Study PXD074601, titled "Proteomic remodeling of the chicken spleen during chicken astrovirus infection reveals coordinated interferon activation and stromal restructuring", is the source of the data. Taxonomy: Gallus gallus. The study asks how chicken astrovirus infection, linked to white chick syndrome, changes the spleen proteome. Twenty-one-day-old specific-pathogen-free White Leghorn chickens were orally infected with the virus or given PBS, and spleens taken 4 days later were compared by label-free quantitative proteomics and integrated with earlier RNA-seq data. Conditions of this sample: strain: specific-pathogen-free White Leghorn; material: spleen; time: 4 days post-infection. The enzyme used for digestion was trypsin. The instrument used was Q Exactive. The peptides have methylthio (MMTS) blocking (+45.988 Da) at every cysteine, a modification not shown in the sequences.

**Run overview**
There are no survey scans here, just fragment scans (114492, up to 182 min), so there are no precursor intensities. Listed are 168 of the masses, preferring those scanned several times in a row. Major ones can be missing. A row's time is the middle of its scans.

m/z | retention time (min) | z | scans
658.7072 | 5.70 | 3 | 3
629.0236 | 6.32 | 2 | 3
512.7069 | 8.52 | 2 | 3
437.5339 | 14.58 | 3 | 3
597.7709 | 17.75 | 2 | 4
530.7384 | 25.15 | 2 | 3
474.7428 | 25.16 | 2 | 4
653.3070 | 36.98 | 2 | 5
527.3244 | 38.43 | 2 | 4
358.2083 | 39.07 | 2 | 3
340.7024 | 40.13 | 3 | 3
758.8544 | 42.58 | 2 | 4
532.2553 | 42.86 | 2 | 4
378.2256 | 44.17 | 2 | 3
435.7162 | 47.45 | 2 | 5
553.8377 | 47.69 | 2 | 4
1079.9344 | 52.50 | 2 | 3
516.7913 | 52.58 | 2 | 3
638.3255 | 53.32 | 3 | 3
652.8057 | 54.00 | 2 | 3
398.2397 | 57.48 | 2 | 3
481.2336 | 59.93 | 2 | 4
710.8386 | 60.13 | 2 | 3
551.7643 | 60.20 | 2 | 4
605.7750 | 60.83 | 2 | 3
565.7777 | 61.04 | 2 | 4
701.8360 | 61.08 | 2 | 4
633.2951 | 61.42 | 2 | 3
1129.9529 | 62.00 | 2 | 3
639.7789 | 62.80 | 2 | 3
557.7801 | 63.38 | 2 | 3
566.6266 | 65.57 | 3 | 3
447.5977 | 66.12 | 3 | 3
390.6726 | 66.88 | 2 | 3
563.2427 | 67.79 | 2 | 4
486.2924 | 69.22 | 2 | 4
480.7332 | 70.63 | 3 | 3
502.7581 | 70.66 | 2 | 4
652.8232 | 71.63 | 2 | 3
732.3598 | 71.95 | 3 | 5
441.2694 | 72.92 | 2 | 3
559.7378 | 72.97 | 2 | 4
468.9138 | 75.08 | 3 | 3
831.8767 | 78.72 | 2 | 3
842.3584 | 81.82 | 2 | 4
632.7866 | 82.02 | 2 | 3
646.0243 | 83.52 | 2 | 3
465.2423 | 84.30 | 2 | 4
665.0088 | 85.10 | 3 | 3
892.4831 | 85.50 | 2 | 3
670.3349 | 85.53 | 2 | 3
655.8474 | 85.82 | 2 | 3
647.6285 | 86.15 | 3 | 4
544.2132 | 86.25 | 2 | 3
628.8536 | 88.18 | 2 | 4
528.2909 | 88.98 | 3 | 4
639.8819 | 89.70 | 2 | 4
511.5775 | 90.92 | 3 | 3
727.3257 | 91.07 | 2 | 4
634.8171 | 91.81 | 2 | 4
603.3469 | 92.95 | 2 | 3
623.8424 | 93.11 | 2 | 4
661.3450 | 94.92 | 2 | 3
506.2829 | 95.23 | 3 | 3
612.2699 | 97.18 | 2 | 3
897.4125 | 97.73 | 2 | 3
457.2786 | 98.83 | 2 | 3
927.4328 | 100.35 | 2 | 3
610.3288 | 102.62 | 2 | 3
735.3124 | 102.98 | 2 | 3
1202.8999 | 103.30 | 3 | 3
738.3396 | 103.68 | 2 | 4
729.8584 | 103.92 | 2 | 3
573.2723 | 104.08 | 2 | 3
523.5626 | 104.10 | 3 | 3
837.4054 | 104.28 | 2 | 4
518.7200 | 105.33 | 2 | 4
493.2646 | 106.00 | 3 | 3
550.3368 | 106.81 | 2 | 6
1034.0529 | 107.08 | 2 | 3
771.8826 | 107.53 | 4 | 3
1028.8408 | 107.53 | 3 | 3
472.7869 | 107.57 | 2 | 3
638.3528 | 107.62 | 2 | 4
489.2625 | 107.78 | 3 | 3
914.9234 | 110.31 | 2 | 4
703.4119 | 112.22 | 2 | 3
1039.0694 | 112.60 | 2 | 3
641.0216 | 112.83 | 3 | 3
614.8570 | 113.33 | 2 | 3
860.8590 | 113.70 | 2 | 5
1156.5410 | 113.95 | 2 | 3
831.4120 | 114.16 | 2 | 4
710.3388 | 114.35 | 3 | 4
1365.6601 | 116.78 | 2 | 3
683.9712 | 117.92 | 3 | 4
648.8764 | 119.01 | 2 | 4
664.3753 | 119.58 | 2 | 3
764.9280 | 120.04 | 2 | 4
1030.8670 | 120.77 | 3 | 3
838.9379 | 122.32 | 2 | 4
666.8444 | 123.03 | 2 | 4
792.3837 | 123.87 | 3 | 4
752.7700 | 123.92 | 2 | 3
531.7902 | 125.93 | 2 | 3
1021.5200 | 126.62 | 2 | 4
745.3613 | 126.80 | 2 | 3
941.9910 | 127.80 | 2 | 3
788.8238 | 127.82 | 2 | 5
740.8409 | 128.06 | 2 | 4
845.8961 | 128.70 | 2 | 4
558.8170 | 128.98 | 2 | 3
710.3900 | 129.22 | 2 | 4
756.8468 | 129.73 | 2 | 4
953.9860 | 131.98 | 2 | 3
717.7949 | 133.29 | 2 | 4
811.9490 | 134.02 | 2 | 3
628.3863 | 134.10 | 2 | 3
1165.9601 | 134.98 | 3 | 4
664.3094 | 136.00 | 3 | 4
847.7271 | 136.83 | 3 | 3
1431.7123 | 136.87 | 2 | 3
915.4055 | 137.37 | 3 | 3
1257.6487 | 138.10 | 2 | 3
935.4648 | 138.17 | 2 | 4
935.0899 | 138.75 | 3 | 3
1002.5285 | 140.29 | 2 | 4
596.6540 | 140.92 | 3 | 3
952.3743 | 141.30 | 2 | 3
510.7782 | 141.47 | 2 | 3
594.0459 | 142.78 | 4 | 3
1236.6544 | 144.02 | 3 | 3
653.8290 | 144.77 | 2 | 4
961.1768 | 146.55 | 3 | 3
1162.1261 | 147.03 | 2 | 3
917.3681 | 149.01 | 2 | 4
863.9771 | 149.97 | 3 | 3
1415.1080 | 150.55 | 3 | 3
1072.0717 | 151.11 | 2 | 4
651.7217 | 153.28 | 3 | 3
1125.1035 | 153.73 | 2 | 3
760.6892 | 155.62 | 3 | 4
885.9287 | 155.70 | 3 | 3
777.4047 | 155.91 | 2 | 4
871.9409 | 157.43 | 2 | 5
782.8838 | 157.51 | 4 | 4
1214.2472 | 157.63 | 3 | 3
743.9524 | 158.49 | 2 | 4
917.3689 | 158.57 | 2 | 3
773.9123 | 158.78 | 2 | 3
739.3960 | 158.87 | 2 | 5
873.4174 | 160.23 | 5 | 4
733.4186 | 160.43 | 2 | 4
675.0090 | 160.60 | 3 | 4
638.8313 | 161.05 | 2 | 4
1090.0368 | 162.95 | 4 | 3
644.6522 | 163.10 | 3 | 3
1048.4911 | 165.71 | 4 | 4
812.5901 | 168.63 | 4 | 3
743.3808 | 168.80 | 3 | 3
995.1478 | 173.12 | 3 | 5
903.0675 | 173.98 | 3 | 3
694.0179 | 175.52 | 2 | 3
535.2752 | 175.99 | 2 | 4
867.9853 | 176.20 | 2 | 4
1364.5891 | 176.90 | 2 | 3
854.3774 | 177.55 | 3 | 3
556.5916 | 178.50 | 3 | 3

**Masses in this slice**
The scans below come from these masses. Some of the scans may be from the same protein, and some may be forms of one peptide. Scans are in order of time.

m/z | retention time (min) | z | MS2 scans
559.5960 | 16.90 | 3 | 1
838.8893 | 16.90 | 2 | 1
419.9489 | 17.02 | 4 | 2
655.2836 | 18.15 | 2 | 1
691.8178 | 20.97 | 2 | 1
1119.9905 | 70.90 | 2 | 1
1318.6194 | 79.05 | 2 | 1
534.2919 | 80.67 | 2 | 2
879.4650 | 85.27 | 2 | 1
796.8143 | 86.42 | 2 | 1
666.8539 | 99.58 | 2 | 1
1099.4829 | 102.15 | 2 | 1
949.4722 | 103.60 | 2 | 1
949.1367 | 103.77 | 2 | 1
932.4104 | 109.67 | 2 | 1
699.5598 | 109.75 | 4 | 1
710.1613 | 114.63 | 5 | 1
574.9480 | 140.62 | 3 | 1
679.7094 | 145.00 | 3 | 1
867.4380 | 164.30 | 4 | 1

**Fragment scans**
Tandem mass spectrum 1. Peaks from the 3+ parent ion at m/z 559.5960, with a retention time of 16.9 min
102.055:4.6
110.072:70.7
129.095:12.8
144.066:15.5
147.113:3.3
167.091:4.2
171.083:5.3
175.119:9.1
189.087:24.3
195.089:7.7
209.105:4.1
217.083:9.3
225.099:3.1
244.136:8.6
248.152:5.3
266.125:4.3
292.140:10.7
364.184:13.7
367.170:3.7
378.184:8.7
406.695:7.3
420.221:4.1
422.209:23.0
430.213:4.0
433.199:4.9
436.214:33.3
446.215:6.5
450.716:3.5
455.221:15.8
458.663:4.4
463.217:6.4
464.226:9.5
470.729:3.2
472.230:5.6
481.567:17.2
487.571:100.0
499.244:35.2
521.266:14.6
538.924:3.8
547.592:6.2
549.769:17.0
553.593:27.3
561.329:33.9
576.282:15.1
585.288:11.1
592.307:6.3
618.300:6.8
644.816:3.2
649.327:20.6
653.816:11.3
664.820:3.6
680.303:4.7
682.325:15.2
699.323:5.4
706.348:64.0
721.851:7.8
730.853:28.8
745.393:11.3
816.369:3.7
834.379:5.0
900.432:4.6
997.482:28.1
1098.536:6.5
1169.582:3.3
Peaks accounted for:
175.119 → y1 +R
420.221 → y4 +SSA
521.266 → y5 +T
592.307 → y6 +A
649.327 → y7 +G
706.348 → y8 +G
422.209 → y9²⁺ +H
900.432 → y10 +G
450.716 → y10²⁺
997.482 → y11 +P
499.244 → y11²⁺
1098.536 → y12 +T
549.769 → y12²⁺
1169.582 → y13 +A
585.288 → y13²⁺
653.816 → y14²⁺ +H
682.325 → y15²⁺ +G
455.221 → y15³⁺
730.853 → y16²⁺ +P
487.571 → y16³⁺
217.083 → b2 +DT
680.303 → b7
834.379 → b9 +PG
576.282 → y13-H2O²⁺
644.816 → y14-H2O²⁺
721.851 → y16-H2O²⁺
816.369 → b9-H2O
189.087 → a2
553.593 → p-H2O³⁺
195.089 → int. GH
209.105 → int. HA
266.125 → int. GHA
292.140 → int. PGH
367.170 → int. GHAT
464.226 → int. PGHAT
110.072 → Imm-H
Interpretation: DTPGHATPGHGGATSSAR
Conf.: almost certain

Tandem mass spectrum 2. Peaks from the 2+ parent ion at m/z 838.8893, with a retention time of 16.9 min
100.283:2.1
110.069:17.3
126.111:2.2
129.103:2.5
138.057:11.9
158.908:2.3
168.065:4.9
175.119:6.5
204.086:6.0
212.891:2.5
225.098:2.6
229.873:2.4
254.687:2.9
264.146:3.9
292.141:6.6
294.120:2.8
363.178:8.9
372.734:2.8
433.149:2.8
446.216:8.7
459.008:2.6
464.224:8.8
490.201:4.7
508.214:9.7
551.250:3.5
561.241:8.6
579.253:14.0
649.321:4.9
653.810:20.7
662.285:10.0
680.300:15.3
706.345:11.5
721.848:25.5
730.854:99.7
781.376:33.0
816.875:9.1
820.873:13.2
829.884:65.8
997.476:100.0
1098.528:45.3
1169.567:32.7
Same neutral mass as scan 1, in a different charge state and at about the same time. The peaks in common include that scan's y1, y7, y8, y11, y12, y13, y14²⁺ and y16²⁺.
Peaks accounted for:
175.119 → y1 +R
649.321 → y7
706.345 → y8 +G
997.476 → y11 +PGH
1098.528 → y12 +T
1169.567 → y13 +A
653.810 → y14²⁺ +H
730.854 → y16²⁺ +PG
781.376 → y17²⁺ +T
508.214 → b5
579.253 → b6 +A
680.300 → b7 +T
721.848 → y16-H2O²⁺
490.201 → b5-H2O
561.241 → b6-H2O
662.285 → b7-H2O
829.884 → p-H2O²⁺
292.141 → int. PGH
363.178 → int. PGHA
464.224 → int. PGHAT
110.069 → Imm-H
Interpretation: DTPGHATPGHGGATSSAR
Conf.: almost certain

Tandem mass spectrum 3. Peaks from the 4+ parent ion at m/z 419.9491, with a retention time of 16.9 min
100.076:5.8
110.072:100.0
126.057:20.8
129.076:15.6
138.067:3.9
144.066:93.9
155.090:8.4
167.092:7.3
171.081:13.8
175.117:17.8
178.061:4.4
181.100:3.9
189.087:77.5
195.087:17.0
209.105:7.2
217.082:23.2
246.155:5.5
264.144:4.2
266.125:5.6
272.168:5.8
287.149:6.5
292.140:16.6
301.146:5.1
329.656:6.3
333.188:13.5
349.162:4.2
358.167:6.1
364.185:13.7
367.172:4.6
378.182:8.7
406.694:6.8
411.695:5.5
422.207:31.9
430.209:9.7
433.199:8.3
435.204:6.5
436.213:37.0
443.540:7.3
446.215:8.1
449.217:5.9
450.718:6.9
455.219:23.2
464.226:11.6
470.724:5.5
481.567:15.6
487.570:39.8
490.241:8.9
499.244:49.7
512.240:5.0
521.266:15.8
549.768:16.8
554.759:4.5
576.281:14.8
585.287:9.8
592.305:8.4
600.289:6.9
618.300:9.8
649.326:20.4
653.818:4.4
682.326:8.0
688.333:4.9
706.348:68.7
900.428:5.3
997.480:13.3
The same neutral mass as scan 1, in a different charge state and at about the same time. Shared peaks include that scan's y11, y11²⁺, y12²⁺, y13²⁺, y14²⁺, y15²⁺, y15³⁺ and y16³⁺.
Peaks accounted for:
175.117 → y1 +R
246.155 → y2 +A
333.188 → y3 +S
521.266 → y5 +TS
592.305 → y6 +A
649.326 → y7 +G
706.348 → y8 +G
422.207 → y9²⁺ +H
900.428 → y10 +G
450.718 → y10²⁺
997.480 → y11 +P
499.244 → y11²⁺
549.768 → y12²⁺ +T
585.287 → y13²⁺ +A
653.818 → y14²⁺ +H
436.213 → y14³⁺
682.326 → y15²⁺ +G
455.219 → y15³⁺
487.570 → y16³⁺ +P
217.082 → b2 +DT
688.333 → y8-H2O
490.241 → y11-H2O²⁺
576.281 → y13-H2O²⁺
189.087 → a2
167.092 → int. GH-CO
195.087 → int. GH
209.105 → int. HA
266.125 → int. GHA
292.140 → int. PGH
349.162 → int. PGHG
367.172 → int. GHAT
464.226 → int. PGHAT
110.072 → Imm-H
Interpretation: DTPGHATPGHGGATSSAR
Conf.: almost certain

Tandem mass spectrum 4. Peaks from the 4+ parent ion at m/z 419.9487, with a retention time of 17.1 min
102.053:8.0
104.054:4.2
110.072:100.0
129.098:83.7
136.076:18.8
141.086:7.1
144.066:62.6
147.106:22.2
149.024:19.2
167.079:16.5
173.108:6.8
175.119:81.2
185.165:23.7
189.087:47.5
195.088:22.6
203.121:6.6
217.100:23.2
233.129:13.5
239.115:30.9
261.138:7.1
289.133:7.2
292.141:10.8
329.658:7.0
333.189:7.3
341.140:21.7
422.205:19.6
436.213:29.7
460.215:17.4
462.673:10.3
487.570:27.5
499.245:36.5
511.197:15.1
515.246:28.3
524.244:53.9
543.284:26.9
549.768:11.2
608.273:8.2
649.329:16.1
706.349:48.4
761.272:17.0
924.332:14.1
Same neutral mass as scan 1, at another charge and at about the same time. Shared peaks include scan 1's y1, y7, y8, y9²⁺, y11²⁺, y12²⁺ and y16³⁺.
Peaks accounted for:
175.119 → y1 +R
333.189 → y3 +SA
261.138 → y5²⁺ +TS
649.329 → y7 +GA
706.349 → y8 +G
422.205 → y9²⁺ +H
499.245 → y11²⁺ +PG
549.768 → y12²⁺ +T
436.213 → y14³⁺ +HA
487.570 → y16³⁺ +PG
189.087 → a2
195.088 → int. GH
292.141 → int. PGH
110.072 → Imm-H
Interpretation: DTPGHATPGHGGATSSAR
Conf.: almost certain

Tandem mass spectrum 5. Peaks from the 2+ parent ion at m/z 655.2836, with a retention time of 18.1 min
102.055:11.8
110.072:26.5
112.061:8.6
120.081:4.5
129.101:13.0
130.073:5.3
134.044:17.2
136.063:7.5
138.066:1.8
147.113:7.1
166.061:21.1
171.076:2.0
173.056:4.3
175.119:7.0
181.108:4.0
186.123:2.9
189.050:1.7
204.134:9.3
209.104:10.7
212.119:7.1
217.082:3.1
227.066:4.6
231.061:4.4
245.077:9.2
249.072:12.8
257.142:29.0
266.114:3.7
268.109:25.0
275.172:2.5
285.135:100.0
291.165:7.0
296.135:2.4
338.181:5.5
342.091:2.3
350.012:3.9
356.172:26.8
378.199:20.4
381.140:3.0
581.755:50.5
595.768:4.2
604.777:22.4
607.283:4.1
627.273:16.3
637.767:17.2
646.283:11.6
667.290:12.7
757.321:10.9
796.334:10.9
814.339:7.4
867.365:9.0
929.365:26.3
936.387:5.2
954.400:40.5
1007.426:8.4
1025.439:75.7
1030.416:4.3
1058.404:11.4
Peaks accounted for:
147.113 → y1 +K
204.134 → y2 +G
291.165 → y3 +S
378.199 → y4 +S
667.290 → y7 +SSD
796.334 → y8 +E
867.365 → y9 +A
954.400 → y10 +S
1025.439 → y11 +A
581.755 → y12²⁺ +H
285.135 → b2 +FH
356.172 → b3 +A
129.101 → y1-H2O
186.123 → y2-H2O
936.387 → y10-H2O
1007.426 → y11-H2O
257.142 → a2
646.283 → p-H2O²⁺
181.108 → int. HA-CO
209.104 → int. HA
217.082 → int. ES
296.135 → int. HAS
102.055 → Imm-E
110.072 → Imm-H
120.081 → Imm-F
Interpretation: FHASAESSDSSGK
Conf.: almost certain

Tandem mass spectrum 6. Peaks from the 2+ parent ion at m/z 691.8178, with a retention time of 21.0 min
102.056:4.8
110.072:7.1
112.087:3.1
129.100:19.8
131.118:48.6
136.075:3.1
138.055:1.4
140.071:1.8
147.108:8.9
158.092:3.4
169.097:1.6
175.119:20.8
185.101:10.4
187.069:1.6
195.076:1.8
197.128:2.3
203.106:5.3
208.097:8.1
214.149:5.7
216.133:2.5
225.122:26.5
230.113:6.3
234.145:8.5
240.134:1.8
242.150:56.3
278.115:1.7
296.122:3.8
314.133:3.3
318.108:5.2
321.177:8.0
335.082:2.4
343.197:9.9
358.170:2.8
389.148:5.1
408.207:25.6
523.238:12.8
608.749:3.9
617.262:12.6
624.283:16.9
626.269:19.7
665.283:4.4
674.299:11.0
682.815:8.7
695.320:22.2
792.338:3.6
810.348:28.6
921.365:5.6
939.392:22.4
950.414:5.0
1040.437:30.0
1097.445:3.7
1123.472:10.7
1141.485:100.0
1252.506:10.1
Peaks accounted for:
234.145 → y2 +SK
321.177 → y3 +S
408.207 → y4 +S
523.238 → y5 +D
624.283 → y6 +T
695.320 → y7 +A
810.348 → y8 +D
939.392 → y9 +E
1040.437 → y10 +T
1141.485 → y11 +T
242.150 → b2 +IQ
343.197 → b3 +T
216.133 → y2-H2O
792.338 → y8-H2O
1123.472 → y11-H2O
1252.506 → y12-NH3
626.269 → y12-H2O²⁺
225.122 → b2-NH3
682.815 → p-H2O²⁺
230.113 → int. QT
102.056 → Imm-E
Interpretation: IQTTEDATDSSSK
Conf.: almost certain

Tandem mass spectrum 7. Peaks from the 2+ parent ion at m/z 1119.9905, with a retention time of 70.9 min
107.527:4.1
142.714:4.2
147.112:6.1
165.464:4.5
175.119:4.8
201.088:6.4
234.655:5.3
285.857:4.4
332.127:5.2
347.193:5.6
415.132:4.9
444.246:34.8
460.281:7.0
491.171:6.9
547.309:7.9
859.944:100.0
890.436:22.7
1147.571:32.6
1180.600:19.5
Peaks accounted for:
147.112 → y1 +K
347.193 → y3 +AE
460.281 → y4 +L
547.309 → y5 +S
1147.571 → y11
201.088 → b2 +EA
332.127 → b3 +M
Interpretation: EAMGQDQSDEPDSSTLSLAEK with an M+1 precursor
Conf.: highly likely

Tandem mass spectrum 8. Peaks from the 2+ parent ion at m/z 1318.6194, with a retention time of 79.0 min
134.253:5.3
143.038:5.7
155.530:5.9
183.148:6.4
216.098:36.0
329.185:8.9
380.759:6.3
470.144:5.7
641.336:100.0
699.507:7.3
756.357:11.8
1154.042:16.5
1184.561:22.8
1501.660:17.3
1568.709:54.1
Peaks accounted for:
641.336 → y7
756.357 → y8 +D
1184.561 → y13
1501.660 → y16 +DTT
216.098 → b2 +SQ
329.185 → b3 +L
Interpretation: SQLPLAGSSEYDTTGSGVQDPASGGPR with an M+2 precursor
Conf.: about even

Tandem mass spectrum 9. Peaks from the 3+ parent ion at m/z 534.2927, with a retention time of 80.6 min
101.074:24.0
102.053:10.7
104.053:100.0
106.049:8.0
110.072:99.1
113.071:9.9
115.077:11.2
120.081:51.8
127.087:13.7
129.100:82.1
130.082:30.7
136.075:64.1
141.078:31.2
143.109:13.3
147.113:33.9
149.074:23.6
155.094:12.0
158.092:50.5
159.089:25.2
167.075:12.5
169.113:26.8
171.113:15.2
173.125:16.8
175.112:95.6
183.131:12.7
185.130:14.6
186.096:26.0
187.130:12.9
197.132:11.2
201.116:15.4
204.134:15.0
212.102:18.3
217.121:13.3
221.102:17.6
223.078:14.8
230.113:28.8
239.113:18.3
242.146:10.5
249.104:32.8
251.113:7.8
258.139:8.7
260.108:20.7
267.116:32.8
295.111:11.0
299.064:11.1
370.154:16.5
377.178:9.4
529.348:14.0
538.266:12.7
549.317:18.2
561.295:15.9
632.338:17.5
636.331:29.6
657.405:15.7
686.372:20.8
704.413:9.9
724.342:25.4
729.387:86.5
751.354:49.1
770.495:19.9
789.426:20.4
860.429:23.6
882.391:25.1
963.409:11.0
Peaks accounted for: nothing assigned
Interpretation: no confident match

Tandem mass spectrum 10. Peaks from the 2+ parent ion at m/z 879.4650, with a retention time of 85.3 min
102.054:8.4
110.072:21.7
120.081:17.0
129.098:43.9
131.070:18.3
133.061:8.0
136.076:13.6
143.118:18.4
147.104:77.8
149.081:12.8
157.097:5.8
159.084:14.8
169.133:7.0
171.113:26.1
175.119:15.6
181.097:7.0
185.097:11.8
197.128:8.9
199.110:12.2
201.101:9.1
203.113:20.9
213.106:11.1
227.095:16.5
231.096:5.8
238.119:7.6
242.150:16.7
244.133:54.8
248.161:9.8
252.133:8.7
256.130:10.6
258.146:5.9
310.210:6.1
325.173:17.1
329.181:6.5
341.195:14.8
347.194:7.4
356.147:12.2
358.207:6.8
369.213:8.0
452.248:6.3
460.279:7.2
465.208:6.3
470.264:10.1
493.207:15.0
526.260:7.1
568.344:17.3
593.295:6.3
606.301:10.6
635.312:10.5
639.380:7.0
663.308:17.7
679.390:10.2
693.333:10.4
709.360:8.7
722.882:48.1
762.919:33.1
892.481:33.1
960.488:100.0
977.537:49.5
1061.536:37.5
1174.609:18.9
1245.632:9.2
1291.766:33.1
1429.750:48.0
Peaks accounted for:
175.119 → y1 +R
606.301 → y5
693.333 → y6 +S
960.488 → y9 +PVA
1061.536 → y10 +T
1174.609 → y11 +L
1429.750 → y14 +PSA
171.113 → b2 +GL
242.150 → b3 +A
329.181 → b4 +S
143.118 → a2
238.119 → int. ASP-H2O
256.130 → int. ASP
258.146 → int. VAS
369.213 → int. LASP
452.248 → int. PVASP
470.264 → int. PSALT
136.076 → Imm-Y
Interpretation: GLASPSALTPVASPYGNR
Conf.: almost certain

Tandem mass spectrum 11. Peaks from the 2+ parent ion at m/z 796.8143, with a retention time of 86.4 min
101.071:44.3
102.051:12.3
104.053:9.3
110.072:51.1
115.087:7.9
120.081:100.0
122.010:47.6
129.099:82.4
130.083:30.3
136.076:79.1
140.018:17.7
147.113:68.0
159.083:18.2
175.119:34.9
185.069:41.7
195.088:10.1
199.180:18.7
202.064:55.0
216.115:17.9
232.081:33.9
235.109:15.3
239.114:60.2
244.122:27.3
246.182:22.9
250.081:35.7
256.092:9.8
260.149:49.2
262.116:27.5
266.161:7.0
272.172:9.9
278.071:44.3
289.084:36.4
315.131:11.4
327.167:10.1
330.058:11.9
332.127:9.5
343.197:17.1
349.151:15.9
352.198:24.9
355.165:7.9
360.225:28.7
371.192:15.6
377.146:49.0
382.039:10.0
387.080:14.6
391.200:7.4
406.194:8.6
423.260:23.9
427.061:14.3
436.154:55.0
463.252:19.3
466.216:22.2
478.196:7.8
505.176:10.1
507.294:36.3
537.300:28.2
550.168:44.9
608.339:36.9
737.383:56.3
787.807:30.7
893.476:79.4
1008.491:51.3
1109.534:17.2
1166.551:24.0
Peaks accounted for:
147.113 → y1 +K
423.260 → y3 +YI
537.300 → y4 +N
608.339 → y5 +A
737.383 → y6 +E
893.476 → y8 +GV
1008.491 → y9 +D
1109.534 → y10 +T
1166.551 → y11 +G
427.061 → b3 +QCC
101.071 → a1
787.807 → p-H2O²⁺
315.131 → int. EAN
349.151 → int. ANY
391.200 → int. NYI
478.196 → int. EANY
136.076 → Imm-Y
Interpretation: QCCGTDGVEANYIK
Conf.: almost certain

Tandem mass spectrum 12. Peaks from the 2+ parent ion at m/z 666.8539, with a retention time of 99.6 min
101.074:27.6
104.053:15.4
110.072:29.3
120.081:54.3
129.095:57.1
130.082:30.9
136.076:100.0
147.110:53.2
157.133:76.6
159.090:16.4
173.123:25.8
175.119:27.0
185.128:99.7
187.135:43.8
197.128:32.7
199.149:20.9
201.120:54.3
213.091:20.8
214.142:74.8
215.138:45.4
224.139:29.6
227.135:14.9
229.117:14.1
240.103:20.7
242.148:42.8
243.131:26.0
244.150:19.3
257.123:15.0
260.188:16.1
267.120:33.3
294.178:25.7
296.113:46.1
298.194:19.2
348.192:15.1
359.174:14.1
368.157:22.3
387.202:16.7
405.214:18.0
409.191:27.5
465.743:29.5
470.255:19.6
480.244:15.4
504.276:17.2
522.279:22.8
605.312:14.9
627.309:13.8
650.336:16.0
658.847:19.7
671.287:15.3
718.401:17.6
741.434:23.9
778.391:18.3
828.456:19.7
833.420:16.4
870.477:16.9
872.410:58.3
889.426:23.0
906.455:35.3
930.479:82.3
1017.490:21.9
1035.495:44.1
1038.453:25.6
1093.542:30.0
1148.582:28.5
Peaks accounted for:
296.113 → y2 +CK
409.191 → y3 +L
522.279 → y4 +L
650.336 → y5 +Q
778.391 → y6 +Q
906.455 → y7 +Q
1035.495 → y8 +E
1148.582 → y9 +L
185.128 → b2 +LA
889.426 → y7-NH3
1017.490 → y8-H2O
157.133 → a2
Interpretation: LALEQQQLLCK
Conf.: almost certain

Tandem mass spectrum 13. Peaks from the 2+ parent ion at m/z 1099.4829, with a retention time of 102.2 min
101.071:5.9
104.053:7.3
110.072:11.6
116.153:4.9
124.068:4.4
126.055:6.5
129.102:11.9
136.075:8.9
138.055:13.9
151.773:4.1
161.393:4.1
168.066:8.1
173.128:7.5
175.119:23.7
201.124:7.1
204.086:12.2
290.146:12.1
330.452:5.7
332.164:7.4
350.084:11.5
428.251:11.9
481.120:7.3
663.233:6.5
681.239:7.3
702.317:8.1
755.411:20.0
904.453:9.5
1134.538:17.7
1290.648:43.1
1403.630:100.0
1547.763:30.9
Peaks accounted for:
175.119 → y1 +R
290.146 → y2 +D
1403.630 → y12
702.317 → y12²⁺
201.124 → b2 +SI
332.164 → b3 +M
681.239 → b6 +CAE
663.233 → b6-H2O
173.128 → a2
350.084 → int. CAE
104.053 → Imm-M
Interpretation: SIMCAEIPTADDEEKLDDR with an M+1 precursor
Conf.: highly likely

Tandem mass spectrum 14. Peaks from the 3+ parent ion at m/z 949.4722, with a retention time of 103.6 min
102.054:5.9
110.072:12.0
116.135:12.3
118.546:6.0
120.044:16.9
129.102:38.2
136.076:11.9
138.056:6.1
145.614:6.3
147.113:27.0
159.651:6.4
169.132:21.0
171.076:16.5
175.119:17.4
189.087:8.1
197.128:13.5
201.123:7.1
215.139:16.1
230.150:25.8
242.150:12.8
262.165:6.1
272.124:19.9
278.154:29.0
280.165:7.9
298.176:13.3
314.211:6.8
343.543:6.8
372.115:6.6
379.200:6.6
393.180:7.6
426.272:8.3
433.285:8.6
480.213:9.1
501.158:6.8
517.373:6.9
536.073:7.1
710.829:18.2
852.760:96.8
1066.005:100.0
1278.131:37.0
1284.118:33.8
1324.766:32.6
Peaks accounted for:
147.113 → y1 +K
278.154 → y2 +M
393.180 → y3 +D
480.213 → y4 +S
710.829 → y12²⁺
1066.005 → y18²⁺
852.760 → y22³⁺
189.087 → b2 +ST
129.102 → y1-H2O
171.076 → b2-H2O
272.124 → b3-H2O
280.165 → int. TPV-H2O
298.176 → int. TPV
426.272 → int. PVTK
102.054 → Imm-E
Interpretation: STTPVTKPLEEIEARPDMQLESDMK with an M+1 precursor
Conf.: highly likely

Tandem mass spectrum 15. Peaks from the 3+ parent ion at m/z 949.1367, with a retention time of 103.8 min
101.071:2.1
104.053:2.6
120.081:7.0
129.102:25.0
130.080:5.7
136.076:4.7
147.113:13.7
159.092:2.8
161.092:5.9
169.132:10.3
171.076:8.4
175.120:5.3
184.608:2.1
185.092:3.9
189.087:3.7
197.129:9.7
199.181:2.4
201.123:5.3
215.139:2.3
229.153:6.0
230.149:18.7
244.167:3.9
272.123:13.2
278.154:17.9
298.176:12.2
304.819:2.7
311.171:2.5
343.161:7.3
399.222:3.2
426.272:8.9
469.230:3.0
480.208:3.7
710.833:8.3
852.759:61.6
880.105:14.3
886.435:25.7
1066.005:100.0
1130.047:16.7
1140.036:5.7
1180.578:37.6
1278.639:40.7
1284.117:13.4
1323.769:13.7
Peaks accounted for:
147.113 → y1 +K
278.154 → y2 +M
480.208 → y4 +SD
710.833 → y12²⁺
1066.005 → y18²⁺
1130.047 → y19²⁺ +K
1180.578 → y20²⁺ +T
1278.639 → y22²⁺ +PV
852.759 → y22³⁺
189.087 → b2 +ST
129.102 → y1-H2O
171.076 → b2-H2O
272.123 → b3-H2O
161.092 → a2
169.132 → int. PV-CO
197.129 → int. PV
201.123 → int. VT
230.149 → int. TK
298.176 → int. TPV
399.222 → int. TTPV
426.272 → int. PVTK
469.230 → int. PLEE
101.071 → Imm-Q
104.053 → Imm-M
Interpretation: STTPVTKPLEEIEARPDMQLESDMK
Conf.: highly likely

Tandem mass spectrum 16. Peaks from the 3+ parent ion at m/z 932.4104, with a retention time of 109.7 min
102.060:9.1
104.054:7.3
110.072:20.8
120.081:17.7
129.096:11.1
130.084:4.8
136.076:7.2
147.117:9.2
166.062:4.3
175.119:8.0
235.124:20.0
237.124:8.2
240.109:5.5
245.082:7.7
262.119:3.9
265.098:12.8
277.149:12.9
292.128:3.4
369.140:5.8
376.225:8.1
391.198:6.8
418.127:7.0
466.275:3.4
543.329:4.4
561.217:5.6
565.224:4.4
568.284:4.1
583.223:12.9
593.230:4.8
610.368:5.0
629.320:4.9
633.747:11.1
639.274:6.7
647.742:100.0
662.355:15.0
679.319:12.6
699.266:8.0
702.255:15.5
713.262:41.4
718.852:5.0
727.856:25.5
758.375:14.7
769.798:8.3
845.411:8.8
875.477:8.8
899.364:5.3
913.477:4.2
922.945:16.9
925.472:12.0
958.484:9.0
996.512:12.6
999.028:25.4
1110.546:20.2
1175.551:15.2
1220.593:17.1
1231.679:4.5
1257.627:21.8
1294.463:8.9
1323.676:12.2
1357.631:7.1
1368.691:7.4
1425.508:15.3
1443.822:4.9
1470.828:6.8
Peaks accounted for:
610.368 → y5
925.472 → y8 +DEA
996.512 → y9 +A
1110.546 → y10 +N
1257.627 → y11 +F
629.320 → y11²⁺
418.127 → b3 +[+42.0106]-MED
702.255 → b5 +FH
583.223 → b9²⁺
1294.463 → b10 +E
647.742 → b10²⁺
1425.508 → b11 +M
713.262 → b11²⁺
769.798 → b12²⁺ +I
262.119 → int. FN
593.230 → int. PHNDE
104.054 → Imm-M
110.072 → Imm-H
120.081 → Imm-F
Interpretation: [+42.0106]-MEDFHPHNDEMIFNADEAHNIVK
Conf.: highly likely

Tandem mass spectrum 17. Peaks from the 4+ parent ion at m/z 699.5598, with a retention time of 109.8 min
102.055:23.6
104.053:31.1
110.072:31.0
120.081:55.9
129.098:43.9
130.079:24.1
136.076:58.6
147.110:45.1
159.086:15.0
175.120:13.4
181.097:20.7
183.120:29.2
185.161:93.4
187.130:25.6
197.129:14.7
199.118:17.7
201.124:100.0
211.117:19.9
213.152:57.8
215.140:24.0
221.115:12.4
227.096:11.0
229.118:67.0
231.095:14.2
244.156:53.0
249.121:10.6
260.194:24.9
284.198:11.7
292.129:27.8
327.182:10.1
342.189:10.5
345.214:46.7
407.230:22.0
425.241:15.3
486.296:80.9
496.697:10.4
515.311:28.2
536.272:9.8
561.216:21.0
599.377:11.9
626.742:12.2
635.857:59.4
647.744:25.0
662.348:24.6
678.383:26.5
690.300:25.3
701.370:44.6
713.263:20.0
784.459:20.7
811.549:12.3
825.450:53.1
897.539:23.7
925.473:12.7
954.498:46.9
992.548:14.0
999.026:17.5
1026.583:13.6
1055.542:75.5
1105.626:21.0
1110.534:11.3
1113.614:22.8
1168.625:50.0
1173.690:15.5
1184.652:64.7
Same neutral mass as scan 16, at another charge and at about the same time. Shared peaks include that scan's b10²⁺, b11²⁺ and y8.
Peaks accounted for:
147.110 → y1 +K
925.473 → y8
647.744 → b10²⁺
713.263 → b11²⁺ +M
102.055 → Imm-E
104.053 → Imm-M
110.072 → Imm-H
120.081 → Imm-F
Interpretation: [+42.0106]-MEDFHPHNDEMIFNADEAHNIVK
Conf.: about even
Likely also present: EVLTEFYGITPK (2+), giving b2 229.118, y3 345.214, y6 678.383, y7 825.450, y8 954.498, y9 1055.542, y10 1168.625

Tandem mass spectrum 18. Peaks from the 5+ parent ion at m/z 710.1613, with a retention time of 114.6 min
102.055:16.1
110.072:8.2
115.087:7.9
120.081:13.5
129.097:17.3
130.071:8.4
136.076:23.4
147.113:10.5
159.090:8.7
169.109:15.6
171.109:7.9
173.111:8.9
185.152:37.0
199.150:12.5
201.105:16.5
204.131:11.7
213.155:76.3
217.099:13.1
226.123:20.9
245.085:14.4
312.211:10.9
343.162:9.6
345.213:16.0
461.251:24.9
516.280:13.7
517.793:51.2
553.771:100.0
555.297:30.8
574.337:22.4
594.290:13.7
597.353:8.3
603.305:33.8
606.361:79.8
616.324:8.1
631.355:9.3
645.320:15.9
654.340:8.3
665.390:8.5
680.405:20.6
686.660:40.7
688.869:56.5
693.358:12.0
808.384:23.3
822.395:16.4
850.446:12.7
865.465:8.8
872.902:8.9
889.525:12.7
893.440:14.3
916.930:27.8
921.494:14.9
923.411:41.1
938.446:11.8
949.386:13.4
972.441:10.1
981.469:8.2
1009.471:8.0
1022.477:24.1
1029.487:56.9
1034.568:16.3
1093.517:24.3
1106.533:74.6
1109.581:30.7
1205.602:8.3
Peaks accounted for:
147.113 → y1 +K
665.390 → y5
865.465 → y7 +AE
1109.581 → y9 +PF
555.297 → y9²⁺
916.930 → y15²⁺
1029.487 → y17²⁺ +PQ
686.660 → y17³⁺
654.340 → b6
921.494 → b9 +PVA
461.251 → b9²⁺
1034.568 → b10 +L
517.793 → b10²⁺
574.337 → b11²⁺ +L
631.355 → b12²⁺ +N
688.869 → b13²⁺ +D
972.441 → y16-NH3²⁺
343.162 → int. LND
102.055 → Imm-E
110.072 → Imm-H
120.081 → Imm-F
136.076 → Imm-Y
Interpretation: KPGYHAPVALLNDIPQSTEQYDPFAEHRPQK
Conf.: highly likely
Likely also present: DELHVVEAEALDYEGNPTK (3+), giving y3 345.213, y5 516.280, b5 594.290, y6 645.320, b6 693.358, y7 808.384, b7 822.395, b8 893.440, y8 923.411, b9 1022.477, b10 1093.517

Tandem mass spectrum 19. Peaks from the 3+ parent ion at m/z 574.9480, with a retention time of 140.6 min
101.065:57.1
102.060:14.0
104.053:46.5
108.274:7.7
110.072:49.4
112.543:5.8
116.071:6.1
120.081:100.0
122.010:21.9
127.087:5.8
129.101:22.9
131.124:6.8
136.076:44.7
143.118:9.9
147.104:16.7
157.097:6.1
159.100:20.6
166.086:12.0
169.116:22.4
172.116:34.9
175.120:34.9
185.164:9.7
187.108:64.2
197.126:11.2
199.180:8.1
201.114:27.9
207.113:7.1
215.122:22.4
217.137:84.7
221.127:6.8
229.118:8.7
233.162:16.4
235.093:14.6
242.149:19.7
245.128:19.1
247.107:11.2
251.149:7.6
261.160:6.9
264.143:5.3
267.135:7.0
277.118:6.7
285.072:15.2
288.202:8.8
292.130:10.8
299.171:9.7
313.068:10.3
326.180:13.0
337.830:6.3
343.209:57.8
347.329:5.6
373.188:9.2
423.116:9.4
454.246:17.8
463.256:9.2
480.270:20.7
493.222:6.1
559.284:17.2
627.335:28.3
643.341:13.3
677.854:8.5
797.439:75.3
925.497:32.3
Peaks accounted for:
175.120 → y1 +R
343.209 → y3 +PA
480.270 → y4 +H
627.335 → y5 +F
797.439 → y7 +GL
925.497 → y8 +Q
463.256 → y8²⁺
245.128 → b2 +ML
373.188 → b3 +Q
326.180 → y3-NH3
217.137 → a2
233.162 → int. LF-CO
242.149 → int. LQ
261.160 → int. LF
285.072 → int. YC-CO
292.130 → int. QY
299.171 → int. LQG
313.068 → int. YC
104.053 → Imm-M
110.072 → Imm-H
120.081 → Imm-F
136.076 → Imm-Y
Interpretation: MLQYCLQGLFHPAR
Conf.: almost certain

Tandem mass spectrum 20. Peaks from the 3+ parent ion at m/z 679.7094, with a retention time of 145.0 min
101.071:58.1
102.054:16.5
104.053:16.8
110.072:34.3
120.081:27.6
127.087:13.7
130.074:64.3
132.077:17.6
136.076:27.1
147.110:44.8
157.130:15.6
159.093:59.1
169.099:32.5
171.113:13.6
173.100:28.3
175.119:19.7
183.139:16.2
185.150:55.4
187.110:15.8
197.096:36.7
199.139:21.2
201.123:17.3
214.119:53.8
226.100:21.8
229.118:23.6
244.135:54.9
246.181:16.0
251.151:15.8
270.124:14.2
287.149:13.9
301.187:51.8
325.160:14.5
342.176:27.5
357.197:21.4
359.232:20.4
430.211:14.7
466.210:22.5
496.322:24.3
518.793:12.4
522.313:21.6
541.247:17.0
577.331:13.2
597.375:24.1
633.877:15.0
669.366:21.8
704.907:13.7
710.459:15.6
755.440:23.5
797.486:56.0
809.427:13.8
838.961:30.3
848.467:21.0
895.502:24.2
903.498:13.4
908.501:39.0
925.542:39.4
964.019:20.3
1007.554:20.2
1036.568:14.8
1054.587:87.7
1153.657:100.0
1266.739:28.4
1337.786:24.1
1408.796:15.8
Peaks accounted for:
147.110 → y1 +K
246.181 → y2 +V
496.322 → y4 +HL
597.375 → y5 +T
710.459 → y6 +L
797.486 → y7 +S
925.542 → y8 +Q
1054.587 → y9 +E
1153.657 → y10 +V
577.331 → y10²⁺
1266.739 → y11 +I
633.877 → y11²⁺
1337.786 → y12 +A
1408.796 → y13 +A
704.907 → y13²⁺
755.440 → y14²⁺ +T
848.467 → y15²⁺ +W
214.119 → b2 +VN
342.176 → b3 +Q
1036.568 → y9-H2O
518.793 → y9-H2O²⁺
903.498 → y16-H2O²⁺
201.123 → int. SL
229.118 → int. VE
251.151 → int. HL
101.071 → Imm-Q
102.054 → Imm-E
110.072 → Imm-H
159.093 → Imm-W
Interpretation: VNQWTAAIVEQSLTHLVK
Conf.: almost certain

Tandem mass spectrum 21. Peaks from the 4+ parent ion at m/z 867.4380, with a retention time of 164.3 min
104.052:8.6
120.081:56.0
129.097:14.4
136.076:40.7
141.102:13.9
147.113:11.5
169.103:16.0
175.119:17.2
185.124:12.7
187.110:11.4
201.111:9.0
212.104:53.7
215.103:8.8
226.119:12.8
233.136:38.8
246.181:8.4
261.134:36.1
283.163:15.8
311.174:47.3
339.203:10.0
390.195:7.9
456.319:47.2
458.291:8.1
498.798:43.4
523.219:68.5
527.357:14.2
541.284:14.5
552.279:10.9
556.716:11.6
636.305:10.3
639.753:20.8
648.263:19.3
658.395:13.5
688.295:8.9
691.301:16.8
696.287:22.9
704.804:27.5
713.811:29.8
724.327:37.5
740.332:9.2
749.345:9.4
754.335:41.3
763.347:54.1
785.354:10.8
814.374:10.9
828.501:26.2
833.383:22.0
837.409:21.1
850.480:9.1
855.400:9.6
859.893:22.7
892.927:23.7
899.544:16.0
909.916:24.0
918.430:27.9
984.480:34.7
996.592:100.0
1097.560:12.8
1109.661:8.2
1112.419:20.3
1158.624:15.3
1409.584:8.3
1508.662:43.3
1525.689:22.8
Peaks accounted for:
147.113 → y1 +K
246.181 → y2 +V
456.319 → y4 +PL
527.357 → y5 +A
658.395 → y6 +M
828.501 → y8 +GL
899.544 → y9 +A
996.592 → y10 +P
498.798 → y10²⁺
713.811 → b13²⁺
1525.689 → b14 +V
763.347 → b14²⁺
918.430 → b17²⁺ +PNV
1112.419 → b10-NH3
556.716 → b10-NH3²⁺
648.263 → b12-H2O²⁺
1409.584 → b13-NH3
704.804 → b13-H2O²⁺
1508.662 → b14-NH3
754.335 → b14-H2O²⁺
859.893 → b16-H2O²⁺
909.916 → b17-NH3²⁺
212.104 → int. PN
226.119 → int. PAG
311.174 → int. VPN
339.203 → int. LPAG
523.219 → int. PYFD
541.284 → int. PAGLMA
636.305 → int. PYFDL
104.052 → Imm-M
120.081 → Imm-F
136.076 → Imm-Y
Interpretation: QGPPHMNHDDPSLVPNVPYFDLPAGLMAPLVK
Conf.: highly likely

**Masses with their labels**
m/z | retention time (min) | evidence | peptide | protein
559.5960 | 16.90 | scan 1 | DTPGHATPGHGGATSSAR | SF3B1
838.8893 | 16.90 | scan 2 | DTPGHATPGHGGATSSAR | SF3B1
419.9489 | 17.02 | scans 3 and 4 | DTPGHATPGHGGATSSAR | SF3B1
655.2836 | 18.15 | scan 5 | FHASAESSDSSGK | SVIL
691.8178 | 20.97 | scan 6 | IQTTEDATDSSSK | SVIL
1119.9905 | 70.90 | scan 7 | EAMGQDQSDEPDSSTLSLAEK with an M+1 precursor | SVIL
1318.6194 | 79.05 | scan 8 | SQLPLAGSSEYDTTGSGVQDPASGGPR with an M+2 precursor (uncertain) | CHERP, if the peptide is right
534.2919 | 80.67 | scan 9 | unknown | -
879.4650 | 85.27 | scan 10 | GLASPSALTPVASPYGNR | SVIL
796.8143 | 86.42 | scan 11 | QCCGTDGVEANYIK | SF3B1
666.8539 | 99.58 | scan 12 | LALEQQQLLCK | CHERP
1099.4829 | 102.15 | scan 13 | SIMCAEIPTADDEEKLDDR with an M+1 precursor | SVIL
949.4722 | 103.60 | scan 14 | STTPVTKPLEEIEARPDMQLESDMK with an M+1 precursor | SVIL
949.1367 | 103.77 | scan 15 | STTPVTKPLEEIEARPDMQLESDMK | SVIL
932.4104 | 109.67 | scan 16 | [+42.0106]-MEDFHPHNDEMIFNADEAHNIVK | DYNLT3
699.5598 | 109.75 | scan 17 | [+42.0106]-MEDFHPHNDEMIFNADEAHNIVK (uncertain) | DYNLT3, if the peptide is right
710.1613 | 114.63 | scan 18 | KPGYHAPVALLNDIPQSTEQYDPFAEHRPQK | SF3B1
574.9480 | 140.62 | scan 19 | MLQYCLQGLFHPAR | SF3B1
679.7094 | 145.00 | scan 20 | VNQWTAAIVEQSLTHLVK | DYNLT3
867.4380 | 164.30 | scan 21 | QGPPHMNHDDPSLVPNVPYFDLPAGLMAPLVK | CHERP

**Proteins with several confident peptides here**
- Scans 1, 2, 3, 4, 11, 18 and 19: 4 peptides of Splicing factor 3B subunit 1 (SF3B1, E1C2C3). These scans cover residues 80-110, 269-286, 791-804 and 1243-1256 of its 1301 residues.
- Scans 5, 6, 7, 10, 13, 14 and 15: 6 peptides of Supervillin (SVIL, A0A8V0XIG3). These scans cover residues 755-773, 885-905, 1011-1023, 1174-1186, 1312-1329 and 1332-1356 of its 2303 residues.
- Scans 12 and 21: 2 peptides of Calcium homeostasis endoplasmic reticulum protein (CHERP, A0A8V1AEL1). These scans cover residues 60-70 and 610-641 of its 909 residues. Scan 8 may belong here too.
- Scans 16 and 20: 2 peptides of Dynein light chain Tctex-type 1 (DYNLT3, E1BVZ7). These scans cover residues 1-23 and 40-57 of its 116 residues. Scan 17 may belong here too.